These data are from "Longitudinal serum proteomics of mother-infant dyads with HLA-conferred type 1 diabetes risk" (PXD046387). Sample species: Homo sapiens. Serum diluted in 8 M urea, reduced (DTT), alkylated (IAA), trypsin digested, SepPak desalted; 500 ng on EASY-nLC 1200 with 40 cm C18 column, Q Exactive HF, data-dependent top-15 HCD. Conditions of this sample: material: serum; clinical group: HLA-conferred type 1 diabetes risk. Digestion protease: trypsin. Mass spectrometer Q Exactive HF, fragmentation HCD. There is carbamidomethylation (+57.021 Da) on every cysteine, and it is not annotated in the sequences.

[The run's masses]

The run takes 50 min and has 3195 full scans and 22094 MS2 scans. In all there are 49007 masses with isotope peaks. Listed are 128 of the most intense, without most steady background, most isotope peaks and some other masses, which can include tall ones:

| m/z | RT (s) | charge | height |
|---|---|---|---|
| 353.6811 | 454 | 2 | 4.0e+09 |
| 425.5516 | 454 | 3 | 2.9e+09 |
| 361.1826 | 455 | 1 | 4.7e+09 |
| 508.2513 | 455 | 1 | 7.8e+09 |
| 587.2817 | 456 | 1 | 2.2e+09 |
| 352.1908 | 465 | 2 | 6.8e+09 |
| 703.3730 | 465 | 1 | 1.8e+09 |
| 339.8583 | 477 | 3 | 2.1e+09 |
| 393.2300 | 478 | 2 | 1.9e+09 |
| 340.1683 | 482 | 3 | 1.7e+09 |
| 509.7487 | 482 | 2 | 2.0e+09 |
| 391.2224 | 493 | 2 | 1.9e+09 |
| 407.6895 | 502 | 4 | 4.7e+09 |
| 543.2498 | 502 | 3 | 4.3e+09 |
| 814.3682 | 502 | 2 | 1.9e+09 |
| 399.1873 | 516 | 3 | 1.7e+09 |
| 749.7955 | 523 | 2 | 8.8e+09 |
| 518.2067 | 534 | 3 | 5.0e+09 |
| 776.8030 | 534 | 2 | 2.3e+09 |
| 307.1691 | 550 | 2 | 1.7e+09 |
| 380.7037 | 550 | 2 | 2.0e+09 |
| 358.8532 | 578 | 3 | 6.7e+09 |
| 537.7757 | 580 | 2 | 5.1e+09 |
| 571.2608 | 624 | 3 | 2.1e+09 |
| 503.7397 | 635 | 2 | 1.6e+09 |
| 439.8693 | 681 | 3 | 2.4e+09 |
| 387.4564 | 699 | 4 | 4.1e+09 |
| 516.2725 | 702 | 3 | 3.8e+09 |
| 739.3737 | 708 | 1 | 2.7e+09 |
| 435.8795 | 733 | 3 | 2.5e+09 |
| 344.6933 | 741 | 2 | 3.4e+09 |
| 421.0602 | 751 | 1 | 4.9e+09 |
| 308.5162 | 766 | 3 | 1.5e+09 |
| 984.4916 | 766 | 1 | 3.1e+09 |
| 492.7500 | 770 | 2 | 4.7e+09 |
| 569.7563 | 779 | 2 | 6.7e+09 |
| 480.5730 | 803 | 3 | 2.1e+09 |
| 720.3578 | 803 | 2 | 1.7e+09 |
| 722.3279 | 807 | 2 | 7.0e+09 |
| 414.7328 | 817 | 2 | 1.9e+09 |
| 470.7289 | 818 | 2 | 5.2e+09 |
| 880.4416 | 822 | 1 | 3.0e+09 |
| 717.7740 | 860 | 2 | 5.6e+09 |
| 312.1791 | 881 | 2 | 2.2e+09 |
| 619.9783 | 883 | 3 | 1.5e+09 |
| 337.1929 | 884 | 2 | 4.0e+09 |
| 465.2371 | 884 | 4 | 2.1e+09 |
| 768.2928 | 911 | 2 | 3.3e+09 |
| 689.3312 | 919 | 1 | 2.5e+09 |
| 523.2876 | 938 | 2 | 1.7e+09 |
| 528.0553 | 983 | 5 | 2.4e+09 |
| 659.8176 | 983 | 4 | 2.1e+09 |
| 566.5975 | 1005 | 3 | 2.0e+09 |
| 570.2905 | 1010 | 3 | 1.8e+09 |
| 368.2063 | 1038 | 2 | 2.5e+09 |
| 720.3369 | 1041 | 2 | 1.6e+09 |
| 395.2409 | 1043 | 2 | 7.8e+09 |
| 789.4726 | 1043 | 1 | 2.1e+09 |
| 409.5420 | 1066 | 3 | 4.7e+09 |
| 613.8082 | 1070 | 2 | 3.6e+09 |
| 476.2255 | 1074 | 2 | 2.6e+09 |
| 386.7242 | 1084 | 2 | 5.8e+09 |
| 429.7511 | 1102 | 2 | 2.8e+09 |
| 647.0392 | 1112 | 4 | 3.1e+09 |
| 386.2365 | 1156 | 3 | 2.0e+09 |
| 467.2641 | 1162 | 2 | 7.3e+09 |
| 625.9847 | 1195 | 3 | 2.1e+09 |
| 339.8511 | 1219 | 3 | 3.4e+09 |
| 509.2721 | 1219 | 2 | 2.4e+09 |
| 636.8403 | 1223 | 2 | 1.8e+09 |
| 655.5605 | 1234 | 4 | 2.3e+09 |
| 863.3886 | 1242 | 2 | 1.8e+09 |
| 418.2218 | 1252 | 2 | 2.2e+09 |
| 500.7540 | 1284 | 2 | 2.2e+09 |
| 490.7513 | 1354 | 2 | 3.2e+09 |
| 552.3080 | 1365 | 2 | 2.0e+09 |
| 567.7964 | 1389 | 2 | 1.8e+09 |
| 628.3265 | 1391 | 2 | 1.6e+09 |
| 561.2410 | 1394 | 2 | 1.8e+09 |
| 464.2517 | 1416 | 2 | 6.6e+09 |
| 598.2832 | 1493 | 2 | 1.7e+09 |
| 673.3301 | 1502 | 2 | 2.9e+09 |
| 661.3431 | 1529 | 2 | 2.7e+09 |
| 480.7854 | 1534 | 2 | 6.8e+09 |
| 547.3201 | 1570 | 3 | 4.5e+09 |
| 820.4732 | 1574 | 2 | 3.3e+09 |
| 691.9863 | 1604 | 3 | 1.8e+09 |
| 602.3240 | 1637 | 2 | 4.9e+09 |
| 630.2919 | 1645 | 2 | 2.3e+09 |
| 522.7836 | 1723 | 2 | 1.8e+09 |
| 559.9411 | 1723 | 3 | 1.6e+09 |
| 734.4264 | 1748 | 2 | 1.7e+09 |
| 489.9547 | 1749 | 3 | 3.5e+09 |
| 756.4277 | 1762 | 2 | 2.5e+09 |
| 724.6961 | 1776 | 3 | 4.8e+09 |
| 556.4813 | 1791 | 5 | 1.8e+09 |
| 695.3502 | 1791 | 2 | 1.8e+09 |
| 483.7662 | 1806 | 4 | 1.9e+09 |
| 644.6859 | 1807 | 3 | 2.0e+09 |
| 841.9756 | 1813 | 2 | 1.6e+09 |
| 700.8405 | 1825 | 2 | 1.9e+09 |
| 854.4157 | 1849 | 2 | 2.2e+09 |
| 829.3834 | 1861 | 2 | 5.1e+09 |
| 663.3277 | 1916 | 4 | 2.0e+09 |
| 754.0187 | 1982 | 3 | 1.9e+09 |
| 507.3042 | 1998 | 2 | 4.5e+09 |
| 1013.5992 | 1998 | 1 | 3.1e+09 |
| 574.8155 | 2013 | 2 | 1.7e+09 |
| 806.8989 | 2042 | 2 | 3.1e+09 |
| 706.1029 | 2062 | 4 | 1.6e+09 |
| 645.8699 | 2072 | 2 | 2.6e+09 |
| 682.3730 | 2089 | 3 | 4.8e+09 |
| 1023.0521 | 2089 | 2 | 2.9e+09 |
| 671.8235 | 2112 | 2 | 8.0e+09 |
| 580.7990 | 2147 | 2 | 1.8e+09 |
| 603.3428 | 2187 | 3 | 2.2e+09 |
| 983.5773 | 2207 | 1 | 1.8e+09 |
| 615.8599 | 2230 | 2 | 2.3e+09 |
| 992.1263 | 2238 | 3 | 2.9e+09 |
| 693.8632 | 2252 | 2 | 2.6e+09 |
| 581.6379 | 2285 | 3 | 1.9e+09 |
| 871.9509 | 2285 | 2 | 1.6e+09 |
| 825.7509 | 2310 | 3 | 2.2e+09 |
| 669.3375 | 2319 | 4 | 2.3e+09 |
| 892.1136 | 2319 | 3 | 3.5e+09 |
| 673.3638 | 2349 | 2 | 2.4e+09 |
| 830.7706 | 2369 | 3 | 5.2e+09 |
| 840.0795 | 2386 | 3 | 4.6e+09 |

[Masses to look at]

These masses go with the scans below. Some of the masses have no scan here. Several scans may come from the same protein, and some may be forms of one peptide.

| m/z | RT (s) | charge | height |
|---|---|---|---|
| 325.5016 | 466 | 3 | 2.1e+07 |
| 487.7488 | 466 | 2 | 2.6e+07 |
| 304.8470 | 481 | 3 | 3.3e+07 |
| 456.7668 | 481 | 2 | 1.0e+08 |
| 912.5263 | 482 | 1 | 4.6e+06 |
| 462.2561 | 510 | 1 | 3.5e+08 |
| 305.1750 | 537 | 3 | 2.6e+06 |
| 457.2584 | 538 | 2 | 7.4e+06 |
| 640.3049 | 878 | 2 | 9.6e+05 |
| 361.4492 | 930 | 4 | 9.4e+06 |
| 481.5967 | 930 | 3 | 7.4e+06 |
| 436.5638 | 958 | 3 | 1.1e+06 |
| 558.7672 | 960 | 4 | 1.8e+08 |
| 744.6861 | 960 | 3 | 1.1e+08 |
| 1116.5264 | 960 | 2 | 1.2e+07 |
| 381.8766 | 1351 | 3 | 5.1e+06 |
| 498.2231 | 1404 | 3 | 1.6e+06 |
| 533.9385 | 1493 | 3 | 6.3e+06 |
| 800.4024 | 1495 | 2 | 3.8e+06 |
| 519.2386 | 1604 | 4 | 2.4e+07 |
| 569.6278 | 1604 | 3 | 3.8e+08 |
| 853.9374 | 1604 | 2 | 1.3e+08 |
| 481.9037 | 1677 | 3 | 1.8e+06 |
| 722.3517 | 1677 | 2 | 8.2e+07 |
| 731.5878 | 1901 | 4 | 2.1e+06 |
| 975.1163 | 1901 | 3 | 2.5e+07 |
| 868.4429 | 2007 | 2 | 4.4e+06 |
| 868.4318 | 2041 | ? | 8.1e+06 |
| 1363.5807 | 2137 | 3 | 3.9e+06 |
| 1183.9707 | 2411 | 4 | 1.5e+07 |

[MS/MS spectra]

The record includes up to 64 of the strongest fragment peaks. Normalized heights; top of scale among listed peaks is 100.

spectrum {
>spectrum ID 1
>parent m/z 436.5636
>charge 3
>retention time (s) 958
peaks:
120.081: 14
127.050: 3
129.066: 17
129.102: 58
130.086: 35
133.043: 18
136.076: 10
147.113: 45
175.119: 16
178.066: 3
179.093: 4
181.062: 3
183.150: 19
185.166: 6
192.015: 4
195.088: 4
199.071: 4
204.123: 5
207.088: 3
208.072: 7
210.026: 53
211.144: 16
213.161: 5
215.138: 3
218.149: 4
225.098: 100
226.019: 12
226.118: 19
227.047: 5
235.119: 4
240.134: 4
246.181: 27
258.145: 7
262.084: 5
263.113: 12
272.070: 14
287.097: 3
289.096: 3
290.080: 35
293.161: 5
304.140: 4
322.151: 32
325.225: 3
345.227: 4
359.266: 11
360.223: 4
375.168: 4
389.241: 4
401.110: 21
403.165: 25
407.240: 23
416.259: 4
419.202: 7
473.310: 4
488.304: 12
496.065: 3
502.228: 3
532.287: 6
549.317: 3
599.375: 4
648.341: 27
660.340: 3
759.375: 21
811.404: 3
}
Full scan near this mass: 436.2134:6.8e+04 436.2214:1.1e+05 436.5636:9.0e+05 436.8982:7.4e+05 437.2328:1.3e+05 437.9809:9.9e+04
Candidate: SHPLPQCEIVK
Estimated probability: 0.99
Matched peaks:
129.102 y1-H2O
130.086 y1-NH3
133.043 imm(C(cam))
147.113 y1
207.088 b2-H2O
225.098 b2
246.181 y2
304.140 b3-H2O
322.151 b3
359.266 y3
403.165 internal-CEI
488.304 y4
532.287 b5
648.341 y5
660.340 b6
759.375 y6-NH3

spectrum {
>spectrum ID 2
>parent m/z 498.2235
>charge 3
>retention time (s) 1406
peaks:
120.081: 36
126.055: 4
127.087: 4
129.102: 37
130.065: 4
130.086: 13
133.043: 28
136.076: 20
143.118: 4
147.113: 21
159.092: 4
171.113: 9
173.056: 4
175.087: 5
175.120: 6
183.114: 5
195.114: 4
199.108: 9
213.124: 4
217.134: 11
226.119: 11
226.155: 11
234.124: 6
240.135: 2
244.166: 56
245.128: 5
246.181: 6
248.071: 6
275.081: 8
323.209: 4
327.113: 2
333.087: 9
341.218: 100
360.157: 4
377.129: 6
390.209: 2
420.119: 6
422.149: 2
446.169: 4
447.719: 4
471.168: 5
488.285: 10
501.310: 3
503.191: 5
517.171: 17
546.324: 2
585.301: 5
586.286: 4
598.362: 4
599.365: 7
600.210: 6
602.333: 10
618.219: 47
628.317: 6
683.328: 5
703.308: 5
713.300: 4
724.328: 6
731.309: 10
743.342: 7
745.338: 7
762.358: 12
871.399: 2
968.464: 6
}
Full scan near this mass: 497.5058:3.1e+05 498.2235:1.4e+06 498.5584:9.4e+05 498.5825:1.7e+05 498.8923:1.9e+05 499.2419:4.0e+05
Candidate: TPSCGDICNFPPK
Estimated probability: 0.99
Matched peaks:
120.081 imm(F)
129.102 y1-H2O
130.086 y1-NH3
133.043 imm(C(cam))
147.113 y1
171.113 y3++
173.056 internal-GD
195.114 internal-PP
199.108 b2
217.134 internal-FP-CO
226.155 y2-H2O
244.166 y2
245.128 internal-FP
248.071 internal-SC
275.081 internal-CN
323.209 y3-H2O
333.087 internal-CGD
341.218 y3
420.119 internal-SCGD
422.149 internal-CNF
446.169 b4
488.285 y4
503.191 b5
517.171 internal-PSCGD
585.301 y5-NH3
600.210 b6-H2O
602.333 y5
618.219 b6
703.308 a7
713.300 b7-H2O
731.309 b7
745.338 y6-NH3
762.358 y6

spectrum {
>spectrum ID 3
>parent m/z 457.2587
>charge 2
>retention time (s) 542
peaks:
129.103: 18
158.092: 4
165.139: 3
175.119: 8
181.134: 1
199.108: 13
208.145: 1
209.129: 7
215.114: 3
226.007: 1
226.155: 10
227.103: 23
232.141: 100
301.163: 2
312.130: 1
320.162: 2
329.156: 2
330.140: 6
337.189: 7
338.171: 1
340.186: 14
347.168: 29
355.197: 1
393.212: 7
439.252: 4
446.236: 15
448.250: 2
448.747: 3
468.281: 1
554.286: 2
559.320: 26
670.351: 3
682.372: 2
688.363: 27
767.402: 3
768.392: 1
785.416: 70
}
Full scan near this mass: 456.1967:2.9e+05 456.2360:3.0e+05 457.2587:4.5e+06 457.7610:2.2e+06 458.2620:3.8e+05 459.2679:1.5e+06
Candidate: KPELVN[Deamidated]GR
Estimated probability: 0.99
Matched peaks:
158.092 y1-NH3
175.119 y1
199.108 internal-PE-CO
208.145 b2-H2O
209.129 b2-NH3
215.114 y2-NH3
226.155 b2
227.103 internal-PE
232.141 y2
329.156 y3-H2O
330.140 y3-NH3
337.189 b3-H2O
338.171 b3-NH3
340.186 internal-PEL
347.168 y3
355.197 b3
393.212 y7++
439.252 internal-PELV
446.236 y4
448.250 precursor-H2O++
448.747 precursor-NH3++
468.281 b4
554.286 internal-PELVN[Deamidated]
559.320 y5
670.351 y6-H2O
682.372 b6
688.363 y6
767.402 y7-H2O
768.392 y7-NH3
785.416 y7

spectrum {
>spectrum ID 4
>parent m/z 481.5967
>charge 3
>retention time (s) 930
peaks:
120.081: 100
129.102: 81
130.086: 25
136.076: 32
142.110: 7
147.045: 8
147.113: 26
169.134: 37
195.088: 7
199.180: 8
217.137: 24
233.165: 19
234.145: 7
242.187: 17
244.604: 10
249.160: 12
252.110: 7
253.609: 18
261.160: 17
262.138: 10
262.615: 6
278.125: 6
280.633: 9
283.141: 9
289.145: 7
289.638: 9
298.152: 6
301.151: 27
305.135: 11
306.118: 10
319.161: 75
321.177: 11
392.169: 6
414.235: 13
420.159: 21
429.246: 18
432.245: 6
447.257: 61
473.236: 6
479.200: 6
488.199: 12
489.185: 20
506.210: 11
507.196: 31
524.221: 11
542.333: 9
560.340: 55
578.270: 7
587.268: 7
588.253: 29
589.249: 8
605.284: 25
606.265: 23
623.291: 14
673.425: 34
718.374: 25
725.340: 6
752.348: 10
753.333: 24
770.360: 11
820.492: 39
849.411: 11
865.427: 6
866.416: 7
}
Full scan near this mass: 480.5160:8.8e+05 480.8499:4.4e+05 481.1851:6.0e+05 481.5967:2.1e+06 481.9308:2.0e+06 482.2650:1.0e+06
Candidate: QGHNSVFLIKGDK
Estimated probability: 0.99
Matched peaks:
120.081 imm(F)
129.102 y1-H2O
130.086 y1-NH3
147.113 y1
195.088 internal-GH
233.165 internal-FL-CO
242.187 internal-IK
252.110 internal-HN
253.609 b5-H2O++
261.160 internal-FL
262.138 y2
262.615 b5++
301.151 y3-H2O
305.135 b3-H2O
306.118 b3-NH3
319.161 y3
414.235 internal-IKGD
420.159 b4-NH3
429.246 y4-H2O
447.257 y4
506.210 b5-H2O
507.196 b5-NH3
524.221 b5
542.333 y5-H2O
560.340 y5
605.284 b6-H2O
606.265 b6-NH3
623.291 b6
673.425 y6
752.348 b7-H2O
753.333 b7-NH3
770.360 b7
820.492 y7
865.427 b8-H2O
866.416 b8-NH3

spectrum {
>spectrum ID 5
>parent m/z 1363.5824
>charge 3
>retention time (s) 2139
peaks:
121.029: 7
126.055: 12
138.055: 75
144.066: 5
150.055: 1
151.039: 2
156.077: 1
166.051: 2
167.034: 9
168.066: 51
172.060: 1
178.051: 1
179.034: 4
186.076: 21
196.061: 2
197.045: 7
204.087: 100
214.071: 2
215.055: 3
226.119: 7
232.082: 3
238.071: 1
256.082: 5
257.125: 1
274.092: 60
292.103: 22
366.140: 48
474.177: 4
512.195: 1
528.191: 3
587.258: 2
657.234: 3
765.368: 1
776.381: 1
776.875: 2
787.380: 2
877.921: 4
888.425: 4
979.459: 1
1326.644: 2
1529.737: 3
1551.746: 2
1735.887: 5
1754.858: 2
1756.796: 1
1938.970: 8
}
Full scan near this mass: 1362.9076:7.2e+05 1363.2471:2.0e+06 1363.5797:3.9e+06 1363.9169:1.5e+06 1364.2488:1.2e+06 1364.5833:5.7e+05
Candidate: ALPQPQN[Glycan:HexNAc4Hex5Fuc1NeuAc2]VTSLLGCTH isolated at M+2
Estimated probability: 0.90
Matched peaks:
138.055 oxonium HexNAc fragment
144.066 oxonium HexNAc fragment
156.077 y1
168.066 oxonium HexNAc-2H2O
186.076 oxonium HexNAc-H2O
204.087 oxonium HexNAc
226.119 internal-PQ
257.125 y2
274.092 oxonium NeuAc-H2O
292.103 oxonium NeuAc
366.140 oxonium HexHexNAc
474.177 y4
512.195 oxonium HexHexNAcFuc
528.191 oxonium Hex2HexNAc
587.258 y5
657.234 oxonium HexHexNAcNeuAc
776.381 y14++
776.875 y14++ M+1
787.380 y7
888.425 y8
1326.644 y12
1551.746 y14
1735.887 Y0
1938.970 Y1

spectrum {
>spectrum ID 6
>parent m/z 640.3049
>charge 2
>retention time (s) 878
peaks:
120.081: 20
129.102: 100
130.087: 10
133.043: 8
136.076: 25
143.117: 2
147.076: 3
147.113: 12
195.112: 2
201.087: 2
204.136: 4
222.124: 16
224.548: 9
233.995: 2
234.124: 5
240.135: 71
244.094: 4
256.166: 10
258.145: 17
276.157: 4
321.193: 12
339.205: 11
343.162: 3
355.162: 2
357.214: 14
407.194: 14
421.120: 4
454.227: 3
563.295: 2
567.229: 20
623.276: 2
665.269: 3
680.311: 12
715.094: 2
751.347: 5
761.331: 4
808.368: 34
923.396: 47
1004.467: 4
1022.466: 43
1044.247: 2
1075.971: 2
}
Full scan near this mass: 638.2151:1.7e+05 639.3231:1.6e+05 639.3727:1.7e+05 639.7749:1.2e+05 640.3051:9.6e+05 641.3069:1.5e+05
Candidate: EKVDGALCMEK
Estimated probability: 0.99
Matched peaks:
129.102 y1-H2O
130.087 y1-NH3
133.043 imm(C(cam))
147.113 y1
240.135 b2-H2O
244.094 internal-DGA
258.145 b2
276.157 y2
339.205 b3-H2O
343.162 internal-VDGA
357.214 b3
407.194 y3
421.120 internal-CME
454.227 b4-H2O
567.229 y4
680.311 y5
751.347 y6
808.368 y7
923.396 y8
1004.467 b9
1022.466 y9

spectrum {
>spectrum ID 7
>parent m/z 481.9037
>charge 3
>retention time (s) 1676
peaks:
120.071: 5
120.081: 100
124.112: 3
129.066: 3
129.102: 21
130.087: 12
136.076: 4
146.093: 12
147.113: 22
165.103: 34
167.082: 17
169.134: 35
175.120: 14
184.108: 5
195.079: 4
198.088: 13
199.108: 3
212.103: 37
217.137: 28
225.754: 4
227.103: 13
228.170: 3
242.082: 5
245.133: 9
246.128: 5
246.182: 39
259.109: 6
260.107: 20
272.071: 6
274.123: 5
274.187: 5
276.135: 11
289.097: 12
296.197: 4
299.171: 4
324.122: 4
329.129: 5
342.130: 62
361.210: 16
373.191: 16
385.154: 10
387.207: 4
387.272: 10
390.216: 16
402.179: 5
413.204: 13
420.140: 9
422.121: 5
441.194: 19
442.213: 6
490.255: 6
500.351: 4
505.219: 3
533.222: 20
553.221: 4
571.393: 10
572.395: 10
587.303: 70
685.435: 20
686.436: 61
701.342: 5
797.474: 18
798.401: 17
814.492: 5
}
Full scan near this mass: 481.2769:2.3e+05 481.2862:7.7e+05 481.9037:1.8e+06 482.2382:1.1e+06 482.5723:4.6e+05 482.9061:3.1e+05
Candidate: LMQCLPNPEDVK
Estimated probability: 0.99
Matched peaks:
129.102 y1-H2O
130.087 y1-NH3
147.113 y1
217.137 a2
228.170 y2-H2O
245.133 b2
246.182 y2
324.122 internal-PED-H2O
342.130 internal-PED
361.210 y3
373.191 b3
402.179 internal-QCL
420.140 internal-MQC
490.255 y4
533.222 b4
587.303 y5
701.342 y6
798.401 y7

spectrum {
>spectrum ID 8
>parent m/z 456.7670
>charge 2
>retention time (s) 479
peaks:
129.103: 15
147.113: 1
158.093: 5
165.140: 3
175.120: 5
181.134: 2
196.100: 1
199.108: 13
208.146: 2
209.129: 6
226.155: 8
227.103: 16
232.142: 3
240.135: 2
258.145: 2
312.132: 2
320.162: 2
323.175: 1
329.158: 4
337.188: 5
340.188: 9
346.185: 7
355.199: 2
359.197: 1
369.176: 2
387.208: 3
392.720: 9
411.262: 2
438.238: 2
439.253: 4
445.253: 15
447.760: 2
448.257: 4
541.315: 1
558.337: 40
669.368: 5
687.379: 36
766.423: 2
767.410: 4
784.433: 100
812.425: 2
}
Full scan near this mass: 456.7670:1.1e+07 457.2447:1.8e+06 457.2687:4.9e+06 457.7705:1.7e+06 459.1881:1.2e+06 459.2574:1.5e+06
Relative to scan 3, this peptide measures about 0.98 Da lighter. Shared peaks include that scan's b2, b3, y1 and y2. Moved by the same mass: that scan's y3 to 346.185, y4 to 445.253, y5 to 558.337, y6 to 687.379, y7 to 784.433.
Candidate: KPELVNGR
Estimated probability: 0.99
Matched peaks:
158.093 y1-NH3
175.120 y1
199.108 internal-PE-CO
208.146 b2-H2O
209.129 b2-NH3
226.155 b2
227.103 internal-PE
232.142 y2
329.158 y3-NH3
337.188 b3-H2O
340.188 internal-PEL
346.185 y3
355.199 b3
392.720 y7++
439.253 internal-PELV
445.253 y4
447.760 precursor-H2O++
448.257 precursor-NH3++
541.315 y5-NH3
558.337 y5
669.368 y6-H2O
687.379 y6
766.423 y7-H2O
767.410 y7-NH3
784.433 y7

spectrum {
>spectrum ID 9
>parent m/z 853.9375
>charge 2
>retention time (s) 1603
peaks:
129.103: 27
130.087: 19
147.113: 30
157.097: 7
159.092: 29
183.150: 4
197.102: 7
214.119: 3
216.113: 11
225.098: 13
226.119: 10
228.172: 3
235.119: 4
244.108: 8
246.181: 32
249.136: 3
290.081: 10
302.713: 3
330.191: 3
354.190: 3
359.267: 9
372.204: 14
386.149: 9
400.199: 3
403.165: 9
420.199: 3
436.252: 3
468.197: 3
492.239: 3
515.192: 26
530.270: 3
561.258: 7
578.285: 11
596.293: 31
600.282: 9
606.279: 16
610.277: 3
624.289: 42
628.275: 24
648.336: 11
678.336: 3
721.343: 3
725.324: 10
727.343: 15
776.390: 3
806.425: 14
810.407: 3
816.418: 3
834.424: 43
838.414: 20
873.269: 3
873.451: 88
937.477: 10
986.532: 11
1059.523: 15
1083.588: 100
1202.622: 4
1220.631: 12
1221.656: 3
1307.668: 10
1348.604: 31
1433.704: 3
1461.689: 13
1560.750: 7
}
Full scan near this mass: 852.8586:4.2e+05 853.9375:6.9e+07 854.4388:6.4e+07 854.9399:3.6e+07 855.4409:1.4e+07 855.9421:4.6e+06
Relative to scan 1, this peptide measures about 399.19 Da heavier. The peaks in common include that scan's y1, y2, y3 and y5. Moved by the same mass: scan 1's b2 to 624.289 (b6 here), b3 to 721.343 (b7 here), b6 to 1059.523 (b10 here).
Candidate: GVGWSHPLPQCEIVK
Estimated probability: 0.99
Matched peaks:
129.103 a2
130.087 y1-NH3
147.113 y1
157.097 b2
159.092 imm(W)
197.102 internal-SH-CO
214.119 b3
216.113 internal-GW-CO
225.098 internal-SH
226.119 internal-PQ
228.172 y2-H2O
235.119 internal-HP
244.108 internal-GW
246.181 y2
290.081 internal-CE
359.267 y3
372.204 a4
386.149 internal-PQC
400.199 b4
403.165 internal-CEI
436.252 internal-PLPQ
468.197 internal-GWSH
515.192 internal-PQCE
530.270 b10++
596.293 a6
606.279 b6-H2O
610.277 b11++
624.289 b6
628.275 internal-PQCEI
648.336 y5
721.343 b7
725.324 internal-PLPQCE
727.343 internal-PQCEIV
776.390 y6
806.425 a8
816.418 b8-H2O
834.424 b8
873.451 y7
986.532 y8
1059.523 b10
1083.588 y9
1202.622 y10-H2O
1220.631 y10
1307.668 y11
1348.604 b12
1433.704 a13
1461.689 b13
1560.750 b14

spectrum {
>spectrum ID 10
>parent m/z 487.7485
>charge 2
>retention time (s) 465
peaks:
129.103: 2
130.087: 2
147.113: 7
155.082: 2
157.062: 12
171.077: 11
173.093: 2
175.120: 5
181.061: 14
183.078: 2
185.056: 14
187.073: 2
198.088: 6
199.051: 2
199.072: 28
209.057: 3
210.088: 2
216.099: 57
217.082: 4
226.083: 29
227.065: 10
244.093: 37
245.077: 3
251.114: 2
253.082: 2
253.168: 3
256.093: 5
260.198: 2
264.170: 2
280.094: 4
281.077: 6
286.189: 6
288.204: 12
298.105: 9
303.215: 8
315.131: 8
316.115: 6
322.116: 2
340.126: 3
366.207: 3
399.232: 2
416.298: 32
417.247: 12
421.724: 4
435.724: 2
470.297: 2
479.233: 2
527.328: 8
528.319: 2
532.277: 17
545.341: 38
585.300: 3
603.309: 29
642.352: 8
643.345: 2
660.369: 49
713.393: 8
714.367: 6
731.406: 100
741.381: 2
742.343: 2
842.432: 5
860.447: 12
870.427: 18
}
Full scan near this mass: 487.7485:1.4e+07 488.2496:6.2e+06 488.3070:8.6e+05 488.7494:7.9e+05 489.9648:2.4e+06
Candidate: NEADELRK
Estimated probability: 0.99
Matched peaks:
129.103 y1-H2O
130.087 y1-NH3
147.113 y1
187.073 internal-AD
216.099 a2
217.082 internal-DE-CO
226.083 b2-H2O
227.065 b2-NH3
244.093 b2
245.077 internal-DE
264.170 y4-H2O++
286.189 y2-NH3
298.105 b3-NH3
303.215 y2
315.131 b3
316.115 internal-EAD
366.207 y6++
416.298 y3
421.724 y7-H2O++
479.233 precursor-NH3++
527.328 y4-H2O
528.319 y4-NH3
545.341 y4
642.352 y5-H2O
643.345 y5-NH3
660.369 y5
713.393 y6-H2O
731.406 y6
842.432 y7-H2O
860.447 y7

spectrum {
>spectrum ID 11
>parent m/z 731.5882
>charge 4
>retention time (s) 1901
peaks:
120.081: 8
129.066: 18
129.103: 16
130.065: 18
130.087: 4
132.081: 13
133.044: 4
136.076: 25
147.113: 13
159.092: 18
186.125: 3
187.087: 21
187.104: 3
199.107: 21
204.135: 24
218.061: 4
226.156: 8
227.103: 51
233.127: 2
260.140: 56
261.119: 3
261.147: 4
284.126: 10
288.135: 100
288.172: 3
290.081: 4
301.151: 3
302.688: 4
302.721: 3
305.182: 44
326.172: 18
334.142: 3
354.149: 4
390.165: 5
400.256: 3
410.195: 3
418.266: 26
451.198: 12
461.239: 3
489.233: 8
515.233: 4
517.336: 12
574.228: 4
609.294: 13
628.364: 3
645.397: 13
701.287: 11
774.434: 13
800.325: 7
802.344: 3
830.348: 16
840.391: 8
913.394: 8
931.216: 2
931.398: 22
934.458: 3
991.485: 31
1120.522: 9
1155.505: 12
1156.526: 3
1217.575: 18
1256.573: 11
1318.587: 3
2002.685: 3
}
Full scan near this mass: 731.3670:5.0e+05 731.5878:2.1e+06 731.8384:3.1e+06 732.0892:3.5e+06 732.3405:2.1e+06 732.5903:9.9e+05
Candidate: TWYPEVPKCEWETPEGCEQVLTGK
Estimated probability: 0.99
Matched peaks:
129.103 y1-H2O
130.087 y1-NH3
133.044 imm(C(cam))
136.076 imm(Y)
147.113 y1
159.092 imm(W)
186.125 y2-H2O
187.104 y2-NH3
199.107 internal-TP
204.135 y2
218.061 internal-GC
226.156 internal-PK
227.103 internal-PE
260.140 a2
284.126 internal-PEG
288.135 b2
290.081 internal-CE
305.182 y3
326.172 internal-PEV
390.165 internal-YPE
400.256 y4-H2O
418.266 y4
451.198 b3
489.233 internal-YPEV
517.336 y5
609.294 y11++
628.364 y6-NH3
645.397 y6
774.434 y7
830.348 internal-PKCEWE
934.458 y8
991.485 y9
1120.522 y10
1217.575 y11
1318.587 y22++

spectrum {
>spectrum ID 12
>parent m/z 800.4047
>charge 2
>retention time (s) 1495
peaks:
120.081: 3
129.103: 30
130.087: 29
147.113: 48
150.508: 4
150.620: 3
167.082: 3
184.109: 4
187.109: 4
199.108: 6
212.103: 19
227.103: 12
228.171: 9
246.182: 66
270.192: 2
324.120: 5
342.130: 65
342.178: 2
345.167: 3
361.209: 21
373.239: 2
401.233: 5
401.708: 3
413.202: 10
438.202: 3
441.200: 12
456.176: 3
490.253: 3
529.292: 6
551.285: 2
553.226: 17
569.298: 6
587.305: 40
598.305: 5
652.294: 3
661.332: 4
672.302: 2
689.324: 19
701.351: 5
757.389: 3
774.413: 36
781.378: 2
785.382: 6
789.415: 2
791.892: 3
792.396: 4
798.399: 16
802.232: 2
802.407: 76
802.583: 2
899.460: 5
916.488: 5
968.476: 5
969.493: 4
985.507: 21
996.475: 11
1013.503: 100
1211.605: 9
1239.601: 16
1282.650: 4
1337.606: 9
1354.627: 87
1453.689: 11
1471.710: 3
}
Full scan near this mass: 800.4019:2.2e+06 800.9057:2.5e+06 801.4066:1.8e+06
Compared with scan 7, the neutral mass is about 156.11 Da heavier. The peaks in common include scan 7's y1, y2, y3, y4, y5, y6 and y7. Shifted by that mass: scan 7's b2 to 401.233 (b3 here), b3 to 529.292 (b4 here), b4 to 689.324 (b5 here).
Candidate: RLMQCLPNPEDVK
Estimated probability: 0.99
Matched peaks:
129.103 y1-H2O
130.087 y1-NH3
147.113 y1
184.109 internal-PN-CO
199.108 internal-PE-CO
212.103 internal-PN
227.103 internal-PE
228.171 y2-H2O
246.182 y2
270.192 b2
324.120 internal-PED-H2O
342.130 internal-PED
361.209 y3
373.239 a3
401.233 b3
401.708 b6++
438.202 internal-PNPE
441.200 internal-PEDV
456.176 internal-NPED
490.253 y4
529.292 b4
553.226 internal-PNPED
569.298 y5-H2O
587.305 y5
652.294 internal-PNPEDV
661.332 a5
672.302 b5-NH3
689.324 b5
701.351 y6
774.413 a6
781.378 y7-NH3
785.382 b6-NH3
791.892 precursor-NH3++
792.396 precursor-NH3++ M+1
798.399 y7
802.407 b6
899.460 b7
985.507 a8
996.475 b8-NH3
1013.503 b8
1211.605 a10
1239.601 b10
1337.606 b11-NH3
1354.627 b11
1453.689 b12

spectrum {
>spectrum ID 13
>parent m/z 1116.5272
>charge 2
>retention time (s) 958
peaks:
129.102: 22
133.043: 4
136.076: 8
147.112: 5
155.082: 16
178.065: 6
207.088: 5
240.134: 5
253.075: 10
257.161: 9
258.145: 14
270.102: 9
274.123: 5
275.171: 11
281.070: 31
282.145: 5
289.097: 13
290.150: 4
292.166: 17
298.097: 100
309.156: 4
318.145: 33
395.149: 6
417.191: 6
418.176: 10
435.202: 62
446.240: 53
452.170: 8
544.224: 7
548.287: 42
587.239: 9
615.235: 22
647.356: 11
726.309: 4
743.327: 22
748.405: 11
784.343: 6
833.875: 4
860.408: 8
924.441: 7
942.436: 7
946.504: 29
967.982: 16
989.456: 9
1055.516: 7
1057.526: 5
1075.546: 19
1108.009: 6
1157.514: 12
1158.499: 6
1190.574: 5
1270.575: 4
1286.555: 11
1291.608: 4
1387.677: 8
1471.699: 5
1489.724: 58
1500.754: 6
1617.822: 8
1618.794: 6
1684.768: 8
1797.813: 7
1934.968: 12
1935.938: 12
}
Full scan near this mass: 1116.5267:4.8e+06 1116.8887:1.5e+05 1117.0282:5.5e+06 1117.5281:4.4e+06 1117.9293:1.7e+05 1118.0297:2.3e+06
Candidate: CHPGYKPTTDEPTTVICQK
Estimated probability: 0.99
Matched peaks:
129.102 y1-H2O
133.043 a1
136.076 imm(Y)
147.112 y1
155.082 internal-PG
257.161 y2-H2O
258.145 y2-NH3
270.102 a2
274.123 internal-IC
275.171 y2
289.097 internal-CQ
292.166 internal-YK
298.097 b2
318.145 internal-PGY
395.149 b3
417.191 y3-H2O
418.176 y3-NH3
435.202 y3
446.240 internal-PGYK
452.170 b4
544.224 internal-PTTDE
548.287 y4
587.239 a5
615.235 b5
647.356 y5
726.309 b6-NH3
743.327 b6
748.405 y6
784.343 b14-H2O++
833.875 b15-H2O++
946.504 y8
967.982 y17++
1057.526 y9-H2O
1075.546 y9
1108.009 precursor-NH3++
1157.514 b10
1190.574 y10
1286.555 b11
1291.608 y11
1471.699 y13-H2O
1489.724 y13
1617.822 y14
1684.768 b15
1934.968 y17

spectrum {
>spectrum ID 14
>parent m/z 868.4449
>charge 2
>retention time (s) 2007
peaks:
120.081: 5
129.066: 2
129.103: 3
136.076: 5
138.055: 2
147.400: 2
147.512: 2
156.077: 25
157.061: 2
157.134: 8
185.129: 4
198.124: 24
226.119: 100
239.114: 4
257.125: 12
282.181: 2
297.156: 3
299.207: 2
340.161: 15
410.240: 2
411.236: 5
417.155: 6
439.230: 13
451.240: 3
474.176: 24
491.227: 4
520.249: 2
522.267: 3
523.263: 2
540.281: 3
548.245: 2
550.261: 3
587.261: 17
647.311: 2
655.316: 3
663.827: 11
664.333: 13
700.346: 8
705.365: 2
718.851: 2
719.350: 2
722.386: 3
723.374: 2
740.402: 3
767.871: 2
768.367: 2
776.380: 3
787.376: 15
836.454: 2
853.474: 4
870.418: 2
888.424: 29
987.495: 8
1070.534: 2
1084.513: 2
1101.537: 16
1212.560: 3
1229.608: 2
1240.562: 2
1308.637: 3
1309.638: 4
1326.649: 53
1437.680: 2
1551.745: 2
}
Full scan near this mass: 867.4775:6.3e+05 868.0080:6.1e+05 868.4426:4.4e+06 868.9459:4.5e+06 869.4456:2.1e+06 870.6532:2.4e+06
Candidate: ALPQPQNVTSLLGCTH
Estimated probability: 0.99
Matched peaks:
156.077 y1
157.134 a2
185.129 b2
198.124 internal-PQ-CO
226.119 internal-PQ
239.114 y2-H2O
257.125 y2
282.181 b3
340.161 internal-PQN
410.240 b4
417.155 y3
439.230 internal-PQNV
474.176 y4
540.281 internal-PQNVT
587.261 y5
655.316 y12-NH3++
663.827 y12++
664.333 y12++ M+1
700.346 y6
718.851 y13-H2O++
719.350 y13-NH3++
767.871 y14-NH3++
768.367 y14-NH3++ M+1
776.380 y14++
787.376 y7
870.418 y8-H2O
888.424 y8
987.495 y9
1084.513 y10-NH3
1101.537 y10
1212.560 y11-NH3
1308.637 y12-H2O
1309.638 y12-H2O M+1
1326.649 y12
1437.680 y13-NH3

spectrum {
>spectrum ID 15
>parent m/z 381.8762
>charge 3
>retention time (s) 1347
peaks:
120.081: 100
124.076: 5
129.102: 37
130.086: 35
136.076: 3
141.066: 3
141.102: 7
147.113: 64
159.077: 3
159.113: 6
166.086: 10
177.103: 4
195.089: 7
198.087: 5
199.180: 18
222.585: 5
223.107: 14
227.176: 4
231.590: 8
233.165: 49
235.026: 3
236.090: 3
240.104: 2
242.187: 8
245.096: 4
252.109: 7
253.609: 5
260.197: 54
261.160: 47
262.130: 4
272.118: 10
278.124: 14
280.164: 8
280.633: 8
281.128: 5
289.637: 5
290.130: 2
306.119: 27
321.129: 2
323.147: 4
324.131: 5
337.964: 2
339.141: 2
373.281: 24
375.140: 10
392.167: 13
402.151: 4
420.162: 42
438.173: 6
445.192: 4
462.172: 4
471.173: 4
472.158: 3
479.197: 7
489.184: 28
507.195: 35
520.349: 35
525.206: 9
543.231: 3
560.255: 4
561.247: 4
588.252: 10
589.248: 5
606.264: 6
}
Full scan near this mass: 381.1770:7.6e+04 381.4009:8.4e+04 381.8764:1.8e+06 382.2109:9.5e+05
Candidate: Q[Deamidated]GHNSVFLIK
Estimated probability: 0.85
Alternatives: QGHN[Deamidated]SVFLIK [0.15]
Positional isomers that this scan does not fully resolve.
Matched peaks (best match):
120.081 imm(F)
129.102 y1-H2O
130.086 y1-NH3
147.113 y1
159.077 a2
195.089 internal-GH
199.180 internal-LI-CO
227.176 internal-LI
233.165 internal-FL-CO
242.187 y2-H2O
252.109 internal-HN
260.197 y2
261.160 internal-FL
306.119 b3-H2O
321.129 internal-HNS-H2O
324.131 b3
339.141 internal-HNS
373.281 y3
420.162 b4-H2O
438.173 b4
507.195 b5-H2O
520.349 y4
525.206 b5
606.264 b6-H2O

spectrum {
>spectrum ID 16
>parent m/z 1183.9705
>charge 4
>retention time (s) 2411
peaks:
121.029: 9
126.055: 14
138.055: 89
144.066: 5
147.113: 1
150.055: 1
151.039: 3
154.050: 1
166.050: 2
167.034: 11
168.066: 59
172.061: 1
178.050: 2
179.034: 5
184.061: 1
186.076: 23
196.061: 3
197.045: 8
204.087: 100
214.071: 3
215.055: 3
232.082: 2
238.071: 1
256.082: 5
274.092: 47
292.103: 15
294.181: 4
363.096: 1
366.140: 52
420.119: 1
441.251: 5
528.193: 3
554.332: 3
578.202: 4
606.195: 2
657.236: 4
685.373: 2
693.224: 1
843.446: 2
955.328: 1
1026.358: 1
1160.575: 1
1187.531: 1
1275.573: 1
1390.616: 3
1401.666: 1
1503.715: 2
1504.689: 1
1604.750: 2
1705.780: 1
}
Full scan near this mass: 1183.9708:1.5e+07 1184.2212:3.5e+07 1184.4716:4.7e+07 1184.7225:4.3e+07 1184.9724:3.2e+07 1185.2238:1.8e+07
Candidate: unidentified

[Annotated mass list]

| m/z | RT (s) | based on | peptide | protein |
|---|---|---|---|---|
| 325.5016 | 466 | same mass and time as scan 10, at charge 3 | NEADELRK | APOL1 |
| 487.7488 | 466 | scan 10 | NEADELRK | APOL1 |
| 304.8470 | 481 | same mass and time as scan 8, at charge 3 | KPELVNGR | C4BPA |
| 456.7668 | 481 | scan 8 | KPELVNGR | C4BPA |
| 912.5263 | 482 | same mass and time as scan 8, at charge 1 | KPELVNGR | C4BPA |
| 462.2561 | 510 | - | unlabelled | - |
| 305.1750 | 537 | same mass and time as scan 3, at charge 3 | KPELVN[Deamidated]GR | C4BPA |
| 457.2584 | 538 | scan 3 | KPELVN[Deamidated]GR | C4BPA |
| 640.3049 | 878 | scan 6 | EKVDGALCMEK | HPX |
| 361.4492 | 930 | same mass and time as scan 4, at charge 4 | QGHNSVFLIKGDK | HPX |
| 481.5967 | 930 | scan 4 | QGHNSVFLIKGDK | HPX |
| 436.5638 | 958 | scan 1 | SHPLPQCEIVK | C4BPA |
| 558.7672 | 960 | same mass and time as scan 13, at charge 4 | CHPGYKPTTDEPTTVICQK | C4BPA |
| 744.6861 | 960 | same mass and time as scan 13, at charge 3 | CHPGYKPTTDEPTTVICQK | C4BPA |
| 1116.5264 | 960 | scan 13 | CHPGYKPTTDEPTTVICQK | C4BPA |
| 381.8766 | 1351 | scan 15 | Q[Deamidated]GHNSVFLIK (site uncertain) | HPX |
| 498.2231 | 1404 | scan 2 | TPSCGDICNFPPK | C4BPA |
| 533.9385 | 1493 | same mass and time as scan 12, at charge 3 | RLMQCLPNPEDVK | C4BPA |
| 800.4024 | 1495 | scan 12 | RLMQCLPNPEDVK | C4BPA |
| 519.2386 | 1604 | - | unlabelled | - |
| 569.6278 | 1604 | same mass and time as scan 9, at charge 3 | GVGWSHPLPQCEIVK | C4BPA |
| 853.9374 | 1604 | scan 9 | GVGWSHPLPQCEIVK | C4BPA |
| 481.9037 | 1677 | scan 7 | LMQCLPNPEDVK | C4BPA |
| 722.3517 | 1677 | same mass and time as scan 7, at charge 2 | LMQCLPNPEDVK | C4BPA |
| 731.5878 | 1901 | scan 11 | TWYPEVPKCEWETPEGCEQVLTGK | C4BPA |
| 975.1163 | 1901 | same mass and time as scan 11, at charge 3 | TWYPEVPKCEWETPEGCEQVLTGK | C4BPA |
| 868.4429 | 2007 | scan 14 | ALPQPQNVTSLLGCTH | HPX |
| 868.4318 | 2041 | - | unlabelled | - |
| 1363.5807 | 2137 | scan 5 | ALPQPQN[Glycan:HexNAc4Hex5Fuc1NeuAc2]VTSLLGCTH isolated at M+2 | HPX |
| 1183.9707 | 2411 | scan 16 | unlabelled | - |

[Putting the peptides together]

- Scans 1, 2, 3, 7, 8, 9, 11, 12 and 13: 8 peptides of C4b-binding protein alpha chain (C4BPA, P04003). These scans cover residues 160-174, 332-350, 419-431, 486-493 and 530-566 of its 597 residues.
- Scans 4, 5, 6, 14 and 15: 4 peptides of Hemopexin (HPX, P02790). These scans cover residues 103-115, 401-411 and 447-462 of its 462 residues.